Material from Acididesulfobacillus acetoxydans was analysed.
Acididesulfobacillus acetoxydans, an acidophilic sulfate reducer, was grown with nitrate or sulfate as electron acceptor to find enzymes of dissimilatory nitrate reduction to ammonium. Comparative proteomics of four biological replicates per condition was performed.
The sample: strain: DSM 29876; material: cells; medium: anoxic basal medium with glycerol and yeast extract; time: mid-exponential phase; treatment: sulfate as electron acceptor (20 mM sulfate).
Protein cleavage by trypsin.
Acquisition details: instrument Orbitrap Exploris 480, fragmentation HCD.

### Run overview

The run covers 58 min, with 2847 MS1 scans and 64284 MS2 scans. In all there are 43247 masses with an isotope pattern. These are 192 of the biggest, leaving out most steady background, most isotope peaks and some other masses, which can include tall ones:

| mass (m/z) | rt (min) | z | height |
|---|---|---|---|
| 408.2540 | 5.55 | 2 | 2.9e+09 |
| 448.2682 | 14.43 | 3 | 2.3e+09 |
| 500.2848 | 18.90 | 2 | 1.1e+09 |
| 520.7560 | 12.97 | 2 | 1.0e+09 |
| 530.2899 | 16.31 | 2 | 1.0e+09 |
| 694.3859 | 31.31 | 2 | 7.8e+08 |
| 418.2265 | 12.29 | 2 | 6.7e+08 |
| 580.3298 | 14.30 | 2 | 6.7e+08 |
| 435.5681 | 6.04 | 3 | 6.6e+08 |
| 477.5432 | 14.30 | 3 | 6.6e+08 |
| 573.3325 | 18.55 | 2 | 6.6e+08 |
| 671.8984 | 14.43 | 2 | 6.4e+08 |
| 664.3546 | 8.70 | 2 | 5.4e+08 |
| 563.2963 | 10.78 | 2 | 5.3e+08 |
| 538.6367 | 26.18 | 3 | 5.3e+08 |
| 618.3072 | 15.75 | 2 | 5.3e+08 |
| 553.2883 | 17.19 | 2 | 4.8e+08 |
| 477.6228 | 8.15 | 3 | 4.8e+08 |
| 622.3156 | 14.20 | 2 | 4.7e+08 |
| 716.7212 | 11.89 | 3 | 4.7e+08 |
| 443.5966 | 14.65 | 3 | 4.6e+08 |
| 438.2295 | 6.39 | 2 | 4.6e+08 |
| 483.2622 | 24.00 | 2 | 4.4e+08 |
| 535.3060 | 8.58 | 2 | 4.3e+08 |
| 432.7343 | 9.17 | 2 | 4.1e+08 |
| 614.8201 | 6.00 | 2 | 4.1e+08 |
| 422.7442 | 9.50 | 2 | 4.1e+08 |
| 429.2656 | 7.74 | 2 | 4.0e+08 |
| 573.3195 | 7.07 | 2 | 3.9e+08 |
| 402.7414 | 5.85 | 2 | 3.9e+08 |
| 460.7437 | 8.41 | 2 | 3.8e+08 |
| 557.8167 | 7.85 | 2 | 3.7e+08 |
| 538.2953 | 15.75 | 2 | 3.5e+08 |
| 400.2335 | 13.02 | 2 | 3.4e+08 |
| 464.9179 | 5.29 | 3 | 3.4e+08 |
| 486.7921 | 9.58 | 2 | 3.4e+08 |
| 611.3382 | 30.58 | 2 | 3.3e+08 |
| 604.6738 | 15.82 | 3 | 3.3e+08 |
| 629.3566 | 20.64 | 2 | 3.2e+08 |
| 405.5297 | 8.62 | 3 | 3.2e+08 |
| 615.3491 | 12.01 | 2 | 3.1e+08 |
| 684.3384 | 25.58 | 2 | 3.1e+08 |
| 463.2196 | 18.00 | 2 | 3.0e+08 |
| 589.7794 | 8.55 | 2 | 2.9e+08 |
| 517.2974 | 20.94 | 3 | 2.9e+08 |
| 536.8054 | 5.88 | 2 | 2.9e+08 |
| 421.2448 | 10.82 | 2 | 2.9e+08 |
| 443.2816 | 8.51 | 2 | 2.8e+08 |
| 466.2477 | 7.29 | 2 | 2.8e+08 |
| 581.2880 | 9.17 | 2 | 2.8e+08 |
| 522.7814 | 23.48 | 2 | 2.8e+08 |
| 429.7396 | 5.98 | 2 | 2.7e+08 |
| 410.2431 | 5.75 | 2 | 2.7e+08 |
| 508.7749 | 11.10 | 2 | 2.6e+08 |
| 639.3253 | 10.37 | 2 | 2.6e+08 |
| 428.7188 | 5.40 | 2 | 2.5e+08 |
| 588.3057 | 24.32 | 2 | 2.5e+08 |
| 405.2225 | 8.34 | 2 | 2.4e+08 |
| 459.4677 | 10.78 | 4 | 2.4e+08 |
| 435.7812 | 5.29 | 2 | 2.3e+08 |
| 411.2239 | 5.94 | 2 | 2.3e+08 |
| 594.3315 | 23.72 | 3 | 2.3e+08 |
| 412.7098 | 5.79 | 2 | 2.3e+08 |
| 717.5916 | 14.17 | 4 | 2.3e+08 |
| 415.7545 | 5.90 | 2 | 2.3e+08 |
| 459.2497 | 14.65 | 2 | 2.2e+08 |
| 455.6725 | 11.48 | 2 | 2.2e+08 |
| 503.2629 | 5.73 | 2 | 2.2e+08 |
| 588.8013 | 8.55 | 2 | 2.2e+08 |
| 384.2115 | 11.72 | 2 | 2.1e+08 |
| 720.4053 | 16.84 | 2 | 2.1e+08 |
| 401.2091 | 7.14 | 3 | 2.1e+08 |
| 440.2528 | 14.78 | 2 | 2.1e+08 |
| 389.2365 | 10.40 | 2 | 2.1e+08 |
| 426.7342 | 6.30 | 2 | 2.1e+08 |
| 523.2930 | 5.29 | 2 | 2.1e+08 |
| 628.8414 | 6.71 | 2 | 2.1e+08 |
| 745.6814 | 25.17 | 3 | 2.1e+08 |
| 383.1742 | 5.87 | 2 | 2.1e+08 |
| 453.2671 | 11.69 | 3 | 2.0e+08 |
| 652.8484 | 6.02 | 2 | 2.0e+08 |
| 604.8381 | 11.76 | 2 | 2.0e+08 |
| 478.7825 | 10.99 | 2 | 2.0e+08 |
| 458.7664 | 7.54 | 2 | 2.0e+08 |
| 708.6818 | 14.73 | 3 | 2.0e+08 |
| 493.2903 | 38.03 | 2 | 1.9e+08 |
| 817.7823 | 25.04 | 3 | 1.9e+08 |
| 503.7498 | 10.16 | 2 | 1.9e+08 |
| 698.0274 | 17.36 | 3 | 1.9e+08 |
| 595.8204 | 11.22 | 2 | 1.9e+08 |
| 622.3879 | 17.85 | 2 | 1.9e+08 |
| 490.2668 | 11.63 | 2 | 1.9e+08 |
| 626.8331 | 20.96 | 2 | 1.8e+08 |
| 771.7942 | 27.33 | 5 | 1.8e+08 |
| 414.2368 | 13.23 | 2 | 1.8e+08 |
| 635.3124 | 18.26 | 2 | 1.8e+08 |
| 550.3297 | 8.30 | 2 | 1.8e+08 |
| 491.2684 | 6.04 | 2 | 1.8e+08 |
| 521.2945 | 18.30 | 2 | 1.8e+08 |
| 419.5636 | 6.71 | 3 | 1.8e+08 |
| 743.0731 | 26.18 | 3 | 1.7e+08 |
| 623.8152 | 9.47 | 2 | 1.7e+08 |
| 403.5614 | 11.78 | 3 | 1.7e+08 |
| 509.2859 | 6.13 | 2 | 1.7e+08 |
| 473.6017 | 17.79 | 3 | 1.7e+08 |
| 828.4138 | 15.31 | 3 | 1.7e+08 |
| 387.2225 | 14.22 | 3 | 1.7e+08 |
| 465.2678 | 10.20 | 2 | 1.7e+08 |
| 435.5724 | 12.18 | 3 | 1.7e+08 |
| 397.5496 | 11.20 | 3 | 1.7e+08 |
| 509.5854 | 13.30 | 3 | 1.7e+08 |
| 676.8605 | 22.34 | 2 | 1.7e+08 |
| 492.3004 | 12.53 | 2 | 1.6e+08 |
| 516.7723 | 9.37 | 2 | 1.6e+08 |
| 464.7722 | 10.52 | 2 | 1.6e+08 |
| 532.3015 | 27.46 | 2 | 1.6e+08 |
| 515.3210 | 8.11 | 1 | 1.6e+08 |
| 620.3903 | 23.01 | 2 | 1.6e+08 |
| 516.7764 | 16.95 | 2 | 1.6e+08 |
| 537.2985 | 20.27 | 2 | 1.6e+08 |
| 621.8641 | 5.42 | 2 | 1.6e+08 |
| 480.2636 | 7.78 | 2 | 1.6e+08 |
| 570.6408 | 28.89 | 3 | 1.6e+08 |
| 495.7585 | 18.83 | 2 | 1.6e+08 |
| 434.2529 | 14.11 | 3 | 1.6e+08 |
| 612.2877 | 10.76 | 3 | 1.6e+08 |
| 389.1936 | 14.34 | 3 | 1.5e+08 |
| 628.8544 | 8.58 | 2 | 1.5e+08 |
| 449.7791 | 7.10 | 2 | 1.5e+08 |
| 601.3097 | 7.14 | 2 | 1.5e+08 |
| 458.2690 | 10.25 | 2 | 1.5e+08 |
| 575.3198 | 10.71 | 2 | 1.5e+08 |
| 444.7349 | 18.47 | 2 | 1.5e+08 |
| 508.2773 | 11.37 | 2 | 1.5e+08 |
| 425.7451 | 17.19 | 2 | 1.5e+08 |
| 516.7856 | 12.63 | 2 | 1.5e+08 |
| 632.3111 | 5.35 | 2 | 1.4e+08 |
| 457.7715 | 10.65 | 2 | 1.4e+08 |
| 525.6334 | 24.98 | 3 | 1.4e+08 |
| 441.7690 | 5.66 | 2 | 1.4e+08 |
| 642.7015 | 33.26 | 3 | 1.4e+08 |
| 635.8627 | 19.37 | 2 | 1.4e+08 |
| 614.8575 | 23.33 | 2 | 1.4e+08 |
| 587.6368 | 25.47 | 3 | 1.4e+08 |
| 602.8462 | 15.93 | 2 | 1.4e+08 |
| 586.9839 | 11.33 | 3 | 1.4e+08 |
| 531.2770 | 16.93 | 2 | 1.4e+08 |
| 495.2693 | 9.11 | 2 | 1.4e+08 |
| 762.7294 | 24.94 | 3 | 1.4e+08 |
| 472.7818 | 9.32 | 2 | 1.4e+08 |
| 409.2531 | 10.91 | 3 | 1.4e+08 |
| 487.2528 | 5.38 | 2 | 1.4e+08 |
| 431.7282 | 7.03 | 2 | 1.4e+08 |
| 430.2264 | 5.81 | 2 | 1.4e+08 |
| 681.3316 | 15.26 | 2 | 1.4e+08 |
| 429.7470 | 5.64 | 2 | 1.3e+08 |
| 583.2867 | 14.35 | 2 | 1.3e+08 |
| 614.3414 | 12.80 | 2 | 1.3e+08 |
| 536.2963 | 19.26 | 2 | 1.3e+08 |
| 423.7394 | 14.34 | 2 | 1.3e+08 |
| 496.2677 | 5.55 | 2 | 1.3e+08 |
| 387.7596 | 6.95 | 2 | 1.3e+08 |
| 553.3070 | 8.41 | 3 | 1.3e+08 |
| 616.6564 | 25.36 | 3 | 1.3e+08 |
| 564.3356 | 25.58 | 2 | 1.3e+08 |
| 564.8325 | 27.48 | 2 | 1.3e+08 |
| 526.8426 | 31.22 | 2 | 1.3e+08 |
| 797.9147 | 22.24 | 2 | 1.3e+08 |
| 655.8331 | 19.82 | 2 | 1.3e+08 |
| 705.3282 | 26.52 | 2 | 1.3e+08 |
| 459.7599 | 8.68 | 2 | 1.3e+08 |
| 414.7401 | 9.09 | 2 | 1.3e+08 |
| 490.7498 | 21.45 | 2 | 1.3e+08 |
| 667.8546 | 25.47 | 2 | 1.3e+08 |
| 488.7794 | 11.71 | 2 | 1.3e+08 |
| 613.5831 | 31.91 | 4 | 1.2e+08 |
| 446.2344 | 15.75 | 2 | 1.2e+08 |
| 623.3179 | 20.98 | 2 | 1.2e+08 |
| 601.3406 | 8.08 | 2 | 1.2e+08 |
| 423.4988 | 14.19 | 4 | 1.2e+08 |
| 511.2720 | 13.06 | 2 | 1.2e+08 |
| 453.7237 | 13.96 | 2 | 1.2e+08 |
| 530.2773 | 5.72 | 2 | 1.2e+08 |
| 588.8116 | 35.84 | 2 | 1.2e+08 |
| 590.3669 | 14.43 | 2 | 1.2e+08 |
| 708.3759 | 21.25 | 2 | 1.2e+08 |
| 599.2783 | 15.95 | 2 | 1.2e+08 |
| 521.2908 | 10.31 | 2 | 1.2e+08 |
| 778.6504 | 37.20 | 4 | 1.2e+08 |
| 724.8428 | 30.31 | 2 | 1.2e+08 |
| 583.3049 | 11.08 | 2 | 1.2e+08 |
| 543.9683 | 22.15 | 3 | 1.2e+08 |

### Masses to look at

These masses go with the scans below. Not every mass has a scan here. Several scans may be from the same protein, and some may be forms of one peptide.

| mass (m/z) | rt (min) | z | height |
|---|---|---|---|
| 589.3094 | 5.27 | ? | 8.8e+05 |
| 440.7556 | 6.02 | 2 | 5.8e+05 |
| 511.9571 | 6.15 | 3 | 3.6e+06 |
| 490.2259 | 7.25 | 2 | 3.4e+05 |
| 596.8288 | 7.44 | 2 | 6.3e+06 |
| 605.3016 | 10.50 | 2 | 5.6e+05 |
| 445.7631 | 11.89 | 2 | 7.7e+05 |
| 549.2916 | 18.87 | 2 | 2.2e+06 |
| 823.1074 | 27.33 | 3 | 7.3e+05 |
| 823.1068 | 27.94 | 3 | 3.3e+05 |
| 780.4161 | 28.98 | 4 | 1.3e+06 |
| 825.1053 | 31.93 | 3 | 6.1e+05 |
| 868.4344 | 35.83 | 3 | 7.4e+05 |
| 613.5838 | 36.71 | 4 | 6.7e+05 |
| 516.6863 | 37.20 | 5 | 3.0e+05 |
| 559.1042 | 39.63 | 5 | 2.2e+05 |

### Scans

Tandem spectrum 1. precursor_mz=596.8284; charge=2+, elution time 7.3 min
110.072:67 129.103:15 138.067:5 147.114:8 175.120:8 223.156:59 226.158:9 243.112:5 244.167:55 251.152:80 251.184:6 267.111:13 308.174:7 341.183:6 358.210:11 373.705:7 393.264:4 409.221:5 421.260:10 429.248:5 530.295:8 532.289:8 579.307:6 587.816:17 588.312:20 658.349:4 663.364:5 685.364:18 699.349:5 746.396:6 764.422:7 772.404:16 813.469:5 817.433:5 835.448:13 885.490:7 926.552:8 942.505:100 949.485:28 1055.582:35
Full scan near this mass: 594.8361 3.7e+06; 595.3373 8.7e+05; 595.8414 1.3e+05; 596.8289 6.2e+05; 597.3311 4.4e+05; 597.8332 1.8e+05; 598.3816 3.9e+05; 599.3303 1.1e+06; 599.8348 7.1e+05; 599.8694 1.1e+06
Top hit: HLGINQTANPK [0.99]
Peak labels: imm. H at 110.072; y1-H2O at 129.103; y1 at 147.114; a2 at 223.156; y2-H2O at 226.158; int. NQ at 243.112; y2 at 244.167; b2 at 251.152; b3 at 308.174; y3-NH3 at 341.183; y3 at 358.210; b7-H2O++ at 373.705; a4 at 393.264; b8-H2O++ at 409.221; b4 at 421.260; y4 at 429.248; y5 at 530.295; prec-H2O++ at 587.816; prec-NH3++ at 588.312; y6 at 658.349; b6 at 663.364; b7-H2O at 746.396; b7 at 764.422; y7 at 772.404; b8-H2O at 817.433; b8 at 835.448; y8 at 885.490; y9 at 942.505; b9 at 949.485; y10 at 1055.582

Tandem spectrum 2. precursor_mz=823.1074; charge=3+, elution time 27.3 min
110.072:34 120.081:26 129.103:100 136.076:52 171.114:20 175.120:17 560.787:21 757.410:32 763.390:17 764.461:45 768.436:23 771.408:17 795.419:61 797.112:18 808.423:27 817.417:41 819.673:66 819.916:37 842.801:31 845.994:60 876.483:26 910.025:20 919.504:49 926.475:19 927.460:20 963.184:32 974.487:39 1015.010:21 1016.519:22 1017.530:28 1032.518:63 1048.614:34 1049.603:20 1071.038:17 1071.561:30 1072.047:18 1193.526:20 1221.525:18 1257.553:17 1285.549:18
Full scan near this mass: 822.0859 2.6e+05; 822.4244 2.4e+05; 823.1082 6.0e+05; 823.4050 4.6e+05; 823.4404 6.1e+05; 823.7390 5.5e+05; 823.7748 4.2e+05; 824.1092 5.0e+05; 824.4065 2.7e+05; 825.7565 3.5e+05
Top hit: TPKLDELEHGPW(ox)PSFVTEIKK [0.35] / other [0.65]
Peak labels: imm. H at 110.072; imm. F at 120.081; y1-H2O at 129.103; a2 at 171.114; b10++ at 560.787; y13++ at 771.408; prec-NH3+++ at 817.417; b8 at 926.475; y9 at 1048.614; y18++ at 1071.038

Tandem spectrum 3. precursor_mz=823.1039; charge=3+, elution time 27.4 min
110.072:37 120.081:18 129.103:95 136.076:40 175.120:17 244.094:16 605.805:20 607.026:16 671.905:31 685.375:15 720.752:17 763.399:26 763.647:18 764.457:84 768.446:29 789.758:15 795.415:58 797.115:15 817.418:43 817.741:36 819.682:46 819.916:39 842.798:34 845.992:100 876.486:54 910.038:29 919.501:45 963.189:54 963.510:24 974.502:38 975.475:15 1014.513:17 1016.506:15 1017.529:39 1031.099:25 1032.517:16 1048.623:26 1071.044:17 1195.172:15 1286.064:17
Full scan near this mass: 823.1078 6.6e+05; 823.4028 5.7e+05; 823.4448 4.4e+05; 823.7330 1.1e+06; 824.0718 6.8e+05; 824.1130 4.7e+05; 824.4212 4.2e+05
Top hit: TPKLDELEHGPW(ox)PSFVTEIKK [0.30] / other [0.70]
Peak labels: imm. H at 110.072; imm. F at 120.081; y1-H2O at 129.103; prec-NH3+++ at 817.418; y17++ at 1014.513; y9 at 1048.623; y18++ at 1071.044

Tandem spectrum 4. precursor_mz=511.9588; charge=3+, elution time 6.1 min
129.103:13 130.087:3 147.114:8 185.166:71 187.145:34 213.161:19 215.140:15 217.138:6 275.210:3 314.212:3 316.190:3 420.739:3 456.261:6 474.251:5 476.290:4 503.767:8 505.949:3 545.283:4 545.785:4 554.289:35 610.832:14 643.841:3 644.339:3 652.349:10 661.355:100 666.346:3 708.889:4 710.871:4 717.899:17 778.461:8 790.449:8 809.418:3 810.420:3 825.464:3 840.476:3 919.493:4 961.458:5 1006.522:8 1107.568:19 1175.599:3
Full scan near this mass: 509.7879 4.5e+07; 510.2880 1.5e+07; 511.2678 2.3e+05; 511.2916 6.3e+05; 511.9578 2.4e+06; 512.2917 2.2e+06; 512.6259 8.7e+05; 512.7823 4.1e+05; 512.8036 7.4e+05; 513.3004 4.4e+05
Top hit: VITITSEKGESNKK [0.99]
Peak labels: y1-H2O at 129.103; y1-NH3 at 130.087; y1 at 147.114; a2 at 185.166; int. IT-CO at 187.145; b2 at 213.161; int. IT at 215.140; y2 at 275.210; b3 at 314.212; int. TIT at 316.190; b9-H2O++ at 456.261; y4 at 476.290; y9++ at 503.767; prec-H2O+++ at 505.949; y10-H2O++ at 545.283; y10-H2O++ isotope at 545.785; y10++ at 554.289; y11++ at 610.832; y6-H2O at 644.339; y12-H2O++ at 652.349; y12++ at 661.355; y13-H2O++ at 708.889; y13++ at 717.899; y7 at 790.449; y8 at 919.493; y9 at 1006.522; y10 at 1107.568

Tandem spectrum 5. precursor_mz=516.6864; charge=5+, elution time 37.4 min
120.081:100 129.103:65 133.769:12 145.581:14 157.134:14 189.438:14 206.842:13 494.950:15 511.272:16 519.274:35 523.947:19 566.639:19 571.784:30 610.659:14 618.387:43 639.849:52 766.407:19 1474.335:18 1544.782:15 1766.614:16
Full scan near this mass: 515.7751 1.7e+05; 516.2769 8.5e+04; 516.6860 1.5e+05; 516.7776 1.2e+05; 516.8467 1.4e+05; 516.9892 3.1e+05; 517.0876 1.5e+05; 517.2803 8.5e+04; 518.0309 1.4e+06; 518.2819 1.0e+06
Top hit: KTPKLDELEHGPWPSFVTEIKK [0.60] / other [0.40]
Peak labels: imm. F at 120.081; y1-H2O at 129.103; b13+++ at 511.272; b9-NH3++ at 519.274; y5 at 618.387; b13++ at 766.407

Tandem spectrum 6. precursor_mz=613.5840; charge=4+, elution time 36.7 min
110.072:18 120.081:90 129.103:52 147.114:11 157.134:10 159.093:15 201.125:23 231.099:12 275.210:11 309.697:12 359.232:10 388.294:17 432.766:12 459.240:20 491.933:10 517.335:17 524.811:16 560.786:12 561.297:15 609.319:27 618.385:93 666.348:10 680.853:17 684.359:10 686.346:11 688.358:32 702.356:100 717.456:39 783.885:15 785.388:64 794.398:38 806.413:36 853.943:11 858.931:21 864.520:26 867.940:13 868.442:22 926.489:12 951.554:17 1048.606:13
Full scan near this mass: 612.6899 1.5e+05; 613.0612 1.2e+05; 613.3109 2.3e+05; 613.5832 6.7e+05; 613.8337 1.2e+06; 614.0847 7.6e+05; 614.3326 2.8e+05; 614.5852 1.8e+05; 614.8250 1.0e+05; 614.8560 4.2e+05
Top hit: TPKLDELEHGPWPSFVTEIKK [0.99]
Peak labels: imm. H at 110.072; imm. F at 120.081; y1-H2O at 129.103; y1 at 147.114; imm. W at 159.093; int. VT at 201.125; int. TE at 231.099; y2 at 275.210; y5++ at 309.697; y6++ at 359.232; y3 at 388.294; y7++ at 432.766; y4 at 517.335; y9++ at 524.811; b10++ at 560.786; b11++ at 609.319; y5 at 618.385; b6-H2O at 666.348; b6 at 684.359; b12++ at 702.356; y6 at 717.456; b14-H2O++ at 785.388; b14++ at 794.398; b15-H2O++ at 858.931; y7 at 864.520; b15++ at 867.940; b15++ isotope at 868.442; b8 at 926.489; y8 at 951.554; y9 at 1048.606

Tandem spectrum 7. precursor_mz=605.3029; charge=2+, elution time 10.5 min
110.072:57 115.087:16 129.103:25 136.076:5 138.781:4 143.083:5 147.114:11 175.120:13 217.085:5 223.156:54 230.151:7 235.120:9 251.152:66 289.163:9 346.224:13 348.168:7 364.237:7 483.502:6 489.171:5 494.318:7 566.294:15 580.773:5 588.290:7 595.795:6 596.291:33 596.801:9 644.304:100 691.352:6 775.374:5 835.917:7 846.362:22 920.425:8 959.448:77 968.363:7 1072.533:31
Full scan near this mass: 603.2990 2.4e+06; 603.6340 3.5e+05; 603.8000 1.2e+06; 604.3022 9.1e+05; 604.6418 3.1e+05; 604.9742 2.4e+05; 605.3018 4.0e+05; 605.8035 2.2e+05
Top hit: HLLSDPENER [0.99]
Peak labels: imm. H at 110.072; y1 at 175.120; a2 at 223.156; b2 at 251.152; b3-H2O at 346.224; b3 at 364.237; b5 at 566.294; prec-H2O++ at 596.291; y5 at 644.304; y7 at 846.362; y8 at 959.448; y9 at 1072.533

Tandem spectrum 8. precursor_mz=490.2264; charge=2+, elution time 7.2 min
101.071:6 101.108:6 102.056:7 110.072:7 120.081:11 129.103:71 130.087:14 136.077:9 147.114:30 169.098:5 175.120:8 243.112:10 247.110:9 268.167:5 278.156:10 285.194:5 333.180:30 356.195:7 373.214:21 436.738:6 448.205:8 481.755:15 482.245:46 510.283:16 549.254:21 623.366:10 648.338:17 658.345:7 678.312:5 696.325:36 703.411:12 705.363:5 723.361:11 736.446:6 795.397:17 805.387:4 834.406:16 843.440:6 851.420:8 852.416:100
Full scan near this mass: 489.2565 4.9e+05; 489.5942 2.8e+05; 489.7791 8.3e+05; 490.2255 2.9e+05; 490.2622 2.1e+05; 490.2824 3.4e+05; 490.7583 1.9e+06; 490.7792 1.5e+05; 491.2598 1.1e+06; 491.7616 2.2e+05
Top hit: SSM(ox)GLDPEK [0.90]
Peak labels: imm. K at 101.108; imm. E at 102.056; y1-H2O at 129.103; y1-NH3 at 130.087; y1 at 147.114; y3 at 373.214; y6 at 658.345; y7 at 805.387
Probable co-eluting peptide: KGVFTDGEK (2+), giving b3 at 285.194; y3 at 333.180; y4 at 448.205; y5 at 549.254; b6 at 648.338; y6 at 696.325; y8 at 852.416

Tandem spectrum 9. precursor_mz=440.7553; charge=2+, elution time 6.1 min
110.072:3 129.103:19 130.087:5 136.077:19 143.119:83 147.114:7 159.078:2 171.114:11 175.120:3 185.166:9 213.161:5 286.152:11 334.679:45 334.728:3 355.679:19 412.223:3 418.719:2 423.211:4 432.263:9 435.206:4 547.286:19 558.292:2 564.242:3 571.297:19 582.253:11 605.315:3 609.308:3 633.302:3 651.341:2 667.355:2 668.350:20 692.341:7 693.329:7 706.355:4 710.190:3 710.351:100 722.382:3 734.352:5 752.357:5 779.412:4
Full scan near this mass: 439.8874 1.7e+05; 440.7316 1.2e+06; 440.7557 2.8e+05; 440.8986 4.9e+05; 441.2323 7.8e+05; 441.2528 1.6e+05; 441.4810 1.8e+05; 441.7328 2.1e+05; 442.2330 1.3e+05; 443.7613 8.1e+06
Top hit: IVPPANNR [0.85] / other [0.15]
Peak labels: y1 at 175.120; a2 at 185.166; b2 at 213.161; y5++ at 286.152; y6++ at 334.679; y5 at 571.297; y6 at 668.350

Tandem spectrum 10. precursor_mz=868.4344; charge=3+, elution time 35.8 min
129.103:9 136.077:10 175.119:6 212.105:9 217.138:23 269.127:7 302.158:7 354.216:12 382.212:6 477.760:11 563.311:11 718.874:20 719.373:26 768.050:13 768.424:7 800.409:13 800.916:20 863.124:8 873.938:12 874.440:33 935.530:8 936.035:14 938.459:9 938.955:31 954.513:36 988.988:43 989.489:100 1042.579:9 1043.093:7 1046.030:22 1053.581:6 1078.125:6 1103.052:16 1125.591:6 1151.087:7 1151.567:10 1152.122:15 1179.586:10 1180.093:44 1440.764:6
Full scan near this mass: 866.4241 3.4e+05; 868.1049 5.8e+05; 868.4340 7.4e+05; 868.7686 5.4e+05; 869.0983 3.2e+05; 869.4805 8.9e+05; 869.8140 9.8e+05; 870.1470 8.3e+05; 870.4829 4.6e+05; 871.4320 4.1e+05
Top hit: MLGPNITEFYPEEMPN(deam)LPPRTR [0.75] / other [0.25]
Peak labels: imm. Y at 136.077; y1 at 175.119; int. PN at 212.105; a2 at 217.138; int. GPN at 269.127; b3 at 302.158; int. LGPN at 382.212; y12++ at 719.373; y19+++ at 768.050; y14++ at 874.440; y15++ at 938.955; y16++ at 989.489; y17++ at 1046.030; y18++ at 1103.052; y19++ at 1151.567; y20++ at 1180.093

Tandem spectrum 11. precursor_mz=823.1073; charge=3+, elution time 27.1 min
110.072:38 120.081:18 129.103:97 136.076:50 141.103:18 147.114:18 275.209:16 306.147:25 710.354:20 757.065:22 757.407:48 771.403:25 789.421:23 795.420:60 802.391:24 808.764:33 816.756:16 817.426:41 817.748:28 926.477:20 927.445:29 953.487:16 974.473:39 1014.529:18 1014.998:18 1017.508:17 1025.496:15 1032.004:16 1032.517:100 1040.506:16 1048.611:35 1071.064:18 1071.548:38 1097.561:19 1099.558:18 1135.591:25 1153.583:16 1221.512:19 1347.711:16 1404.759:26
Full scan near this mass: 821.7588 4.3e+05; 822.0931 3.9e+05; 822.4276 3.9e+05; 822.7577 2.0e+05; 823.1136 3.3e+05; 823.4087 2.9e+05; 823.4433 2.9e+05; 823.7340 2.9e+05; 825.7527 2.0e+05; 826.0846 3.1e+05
Top hit: TPKLDELEHGPW(ox)PSFVTEIKK [0.35] / other [0.65]
Peak labels: imm. H at 110.072; imm. F at 120.081; y1-H2O at 129.103; y1 at 147.114; y2 at 275.209; b12++ at 710.354; y19+++ at 757.065; y19+++ isotope at 757.407; y13++ at 771.403; y20+++ at 789.421; b14++ at 802.391; prec-NH3+++ at 817.426; b8 at 926.477; b18-NH3++ at 1032.004; b18++ at 1040.506; y9 at 1048.611; y18++ at 1071.064; y11 at 1347.711; y12 at 1404.759

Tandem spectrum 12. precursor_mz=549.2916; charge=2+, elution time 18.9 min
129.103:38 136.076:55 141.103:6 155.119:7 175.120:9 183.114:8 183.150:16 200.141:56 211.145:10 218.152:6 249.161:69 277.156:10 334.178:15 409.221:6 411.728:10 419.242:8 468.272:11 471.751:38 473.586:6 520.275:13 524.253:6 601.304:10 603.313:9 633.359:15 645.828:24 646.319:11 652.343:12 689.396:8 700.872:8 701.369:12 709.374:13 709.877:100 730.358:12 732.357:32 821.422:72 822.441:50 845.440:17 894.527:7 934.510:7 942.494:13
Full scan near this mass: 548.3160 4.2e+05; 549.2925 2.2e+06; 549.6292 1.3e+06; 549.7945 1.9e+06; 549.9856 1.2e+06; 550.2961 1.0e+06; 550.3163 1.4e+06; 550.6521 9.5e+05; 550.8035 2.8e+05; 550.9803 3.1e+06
Top hit: YIGMLGSQTK [0.99]
Peak labels: y1-H2O at 129.103; imm. Y at 136.076; a2 at 249.161; b2 at 277.156; b3 at 334.178; y5 at 520.275; y6 at 633.359; y8 at 821.422; y9 at 934.510

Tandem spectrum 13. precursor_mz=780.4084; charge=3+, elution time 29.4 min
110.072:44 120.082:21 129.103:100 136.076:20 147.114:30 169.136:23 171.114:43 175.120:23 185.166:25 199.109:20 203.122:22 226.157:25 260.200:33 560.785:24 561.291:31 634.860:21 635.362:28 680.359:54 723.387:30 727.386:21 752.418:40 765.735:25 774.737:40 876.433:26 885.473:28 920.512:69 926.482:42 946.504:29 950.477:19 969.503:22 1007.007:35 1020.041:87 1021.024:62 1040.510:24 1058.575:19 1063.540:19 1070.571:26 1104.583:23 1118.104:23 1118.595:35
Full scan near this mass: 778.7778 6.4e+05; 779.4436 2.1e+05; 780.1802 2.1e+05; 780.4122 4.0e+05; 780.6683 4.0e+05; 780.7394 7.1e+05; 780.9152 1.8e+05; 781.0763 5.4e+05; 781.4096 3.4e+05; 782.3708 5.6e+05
Top hit: TPKLDELEHGPW(ox)PSFVTEIK [0.35] / other [0.65]
Peak labels: imm. H at 110.072; imm. F at 120.082; y1-H2O at 129.103; y1 at 147.114; a2 at 171.114; b2 at 199.109; y2 at 260.200; b10++ at 560.785; b10++ isotope at 561.291; prec-NH3+++ at 774.737; y8 at 920.512; b8 at 926.482; y16++ at 950.477; y17++ at 1007.007; b18++ at 1040.510; b9 at 1063.540; y9-H2O at 1104.583

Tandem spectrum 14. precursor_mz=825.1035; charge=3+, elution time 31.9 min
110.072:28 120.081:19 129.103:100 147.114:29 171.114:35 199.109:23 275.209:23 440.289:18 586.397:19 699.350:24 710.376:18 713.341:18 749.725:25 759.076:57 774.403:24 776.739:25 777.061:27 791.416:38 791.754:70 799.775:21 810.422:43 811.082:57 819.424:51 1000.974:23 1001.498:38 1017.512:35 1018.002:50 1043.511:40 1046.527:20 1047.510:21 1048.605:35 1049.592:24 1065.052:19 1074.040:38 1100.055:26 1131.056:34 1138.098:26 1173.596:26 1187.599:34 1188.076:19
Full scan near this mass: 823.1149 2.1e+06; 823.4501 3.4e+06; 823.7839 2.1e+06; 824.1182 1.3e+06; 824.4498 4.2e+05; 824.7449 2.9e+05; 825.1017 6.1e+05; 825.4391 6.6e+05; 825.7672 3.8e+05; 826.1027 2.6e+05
Top hit: TPKLDELEHGPWPSFVTEIKK plus a sodium ion in place of a proton (+21.982 Da), site not determined [0.40] / other [0.60]
Peak labels: imm. H at 110.072; imm. F at 120.081; y1-H2O at 129.103; y1 at 147.114; a2 at 171.114; b2 at 199.109; y2 at 275.209; b4 at 440.289; b12++ at 713.341; y20+++ at 791.416; y20+++ isotope at 791.754; b7 at 819.424; y17++ at 1017.512; b18++ at 1043.511; y9 at 1048.605; y18-H2O++ at 1065.052; y18++ at 1074.040; b19++ at 1100.055; y19++ at 1138.098

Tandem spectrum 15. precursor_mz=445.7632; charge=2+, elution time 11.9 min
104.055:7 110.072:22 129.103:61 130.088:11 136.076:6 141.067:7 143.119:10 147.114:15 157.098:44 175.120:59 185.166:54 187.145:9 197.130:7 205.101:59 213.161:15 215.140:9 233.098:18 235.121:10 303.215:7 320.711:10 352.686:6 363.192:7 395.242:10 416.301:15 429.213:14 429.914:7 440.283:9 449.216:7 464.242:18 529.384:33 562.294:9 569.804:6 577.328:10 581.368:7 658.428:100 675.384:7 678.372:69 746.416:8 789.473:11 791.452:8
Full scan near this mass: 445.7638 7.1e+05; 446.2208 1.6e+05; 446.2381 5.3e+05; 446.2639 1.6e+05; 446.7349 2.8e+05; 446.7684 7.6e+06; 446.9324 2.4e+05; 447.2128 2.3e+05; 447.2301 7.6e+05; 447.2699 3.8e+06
Top hit: VITITSEK [0.90]
Peak labels: y1-H2O at 129.103; y1-NH3 at 130.088; y1 at 147.114; a2 at 185.166; b2 at 213.161; y3 at 363.192; y4 at 464.242; y5 at 577.328; y6 at 678.372; y7 at 791.452

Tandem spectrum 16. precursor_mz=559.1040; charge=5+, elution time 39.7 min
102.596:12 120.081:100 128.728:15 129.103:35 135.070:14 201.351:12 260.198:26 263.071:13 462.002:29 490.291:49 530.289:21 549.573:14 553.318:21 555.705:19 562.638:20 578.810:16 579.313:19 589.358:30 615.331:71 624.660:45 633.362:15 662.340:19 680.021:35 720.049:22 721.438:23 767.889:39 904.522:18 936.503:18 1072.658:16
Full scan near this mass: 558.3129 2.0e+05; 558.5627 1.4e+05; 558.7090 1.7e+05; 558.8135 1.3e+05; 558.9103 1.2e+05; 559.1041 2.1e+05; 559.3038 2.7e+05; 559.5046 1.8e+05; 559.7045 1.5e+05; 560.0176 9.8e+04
Top hit: PDKKTPKLDELEHGPWPSFVTEIK [0.90]
Peak labels: imm. F at 120.081; y1-H2O at 129.103; y2 at 260.198; y4 at 490.291; b14+++ at 530.289; prec-NH3^5 at 555.705; b15+++ at 562.638; y5 at 589.358; b16+++ at 624.660; b11++ at 633.362; b16++ at 936.503

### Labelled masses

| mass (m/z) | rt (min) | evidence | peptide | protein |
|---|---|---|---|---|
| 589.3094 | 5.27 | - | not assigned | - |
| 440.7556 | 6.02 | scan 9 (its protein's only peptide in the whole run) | IVPPANNR | Conserved protein (A0A8S0W416) (rests on one peptide) |
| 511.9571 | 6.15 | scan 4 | VITITSEKGESNKK | nuoI |
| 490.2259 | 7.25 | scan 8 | SSM(ox)GLDPEK | nuoI |
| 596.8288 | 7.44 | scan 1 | HLGINQTANPK | Xanthine and CO dehydrogenases maturation factor, XdhC/CoxF (A0A8S0Y391) |
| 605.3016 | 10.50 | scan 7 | HLLSDPENER | GIY-YIG nuclease superfamily (A0A8S0WGY0) |
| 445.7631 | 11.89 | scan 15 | VITITSEK | nuoI |
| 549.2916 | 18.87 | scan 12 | YIGMLGSQTK | Xanthine and CO dehydrogenases maturation factor, XdhC/CoxF (A0A8S0Y391) |
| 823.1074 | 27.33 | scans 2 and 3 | TPKLDELEHGPW(ox)PSFVTEIKK (only a guess) | Sulfite reductase (NADPH) (A0A8S0W6P1), if the peptide is right |
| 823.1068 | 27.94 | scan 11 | TPKLDELEHGPW(ox)PSFVTEIKK (only a guess) | Sulfite reductase (NADPH) (A0A8S0W6P1), if the peptide is right |
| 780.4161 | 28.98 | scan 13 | TPKLDELEHGPW(ox)PSFVTEIK (only a guess) | Sulfite reductase (NADPH) (A0A8S0W6P1), if the peptide is right |
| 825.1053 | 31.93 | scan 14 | TPKLDELEHGPWPSFVTEIKK + a sodium ion in place of a proton (+21.982 Da) (site open) (only a guess) | Sulfite reductase (NADPH) (A0A8S0W6P1), if the peptide is right |
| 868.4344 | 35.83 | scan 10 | MLGPNITEFYPEEMPN(deam)LPPRTR (uncertain) | nuoI, if the peptide is right |
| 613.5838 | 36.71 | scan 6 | TPKLDELEHGPWPSFVTEIKK | Sulfite reductase (NADPH) (A0A8S0W6P1) |
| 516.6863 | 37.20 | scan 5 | KTPKLDELEHGPWPSFVTEIKK (uncertain) | Sulfite reductase (NADPH) (A0A8S0W6P1), if the peptide is right |
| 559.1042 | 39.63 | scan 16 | PDKKTPKLDELEHGPWPSFVTEIK | Sulfite reductase (NADPH) (A0A8S0W6P1) |

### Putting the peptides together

- Scans 1 and 12: 2 peptides of Xanthine and CO dehydrogenases maturation factor, XdhC/CoxF (DEACI_2474, A0A8S0Y391). These scans cover residues 80-90 and 280-289 of its 351 residues.
- Scans 4, 8 and 15: 3 peptides of NADH-quinone oxidoreductase subunit I (nuoI, A0A8S0W9L9). These scans cover residues 39-47 and 62-75 of its 136 residues. Scan 10 may belong here too.
- Scans 6 and 16: 2 peptides of Sulfite reductase (NADPH) (DEACI_0668, A0A8S0W6P1). These scans cover residues 2-26 of its 395 residues. Scans 2, 3, 5, 11, 13 and 14 may belong here too.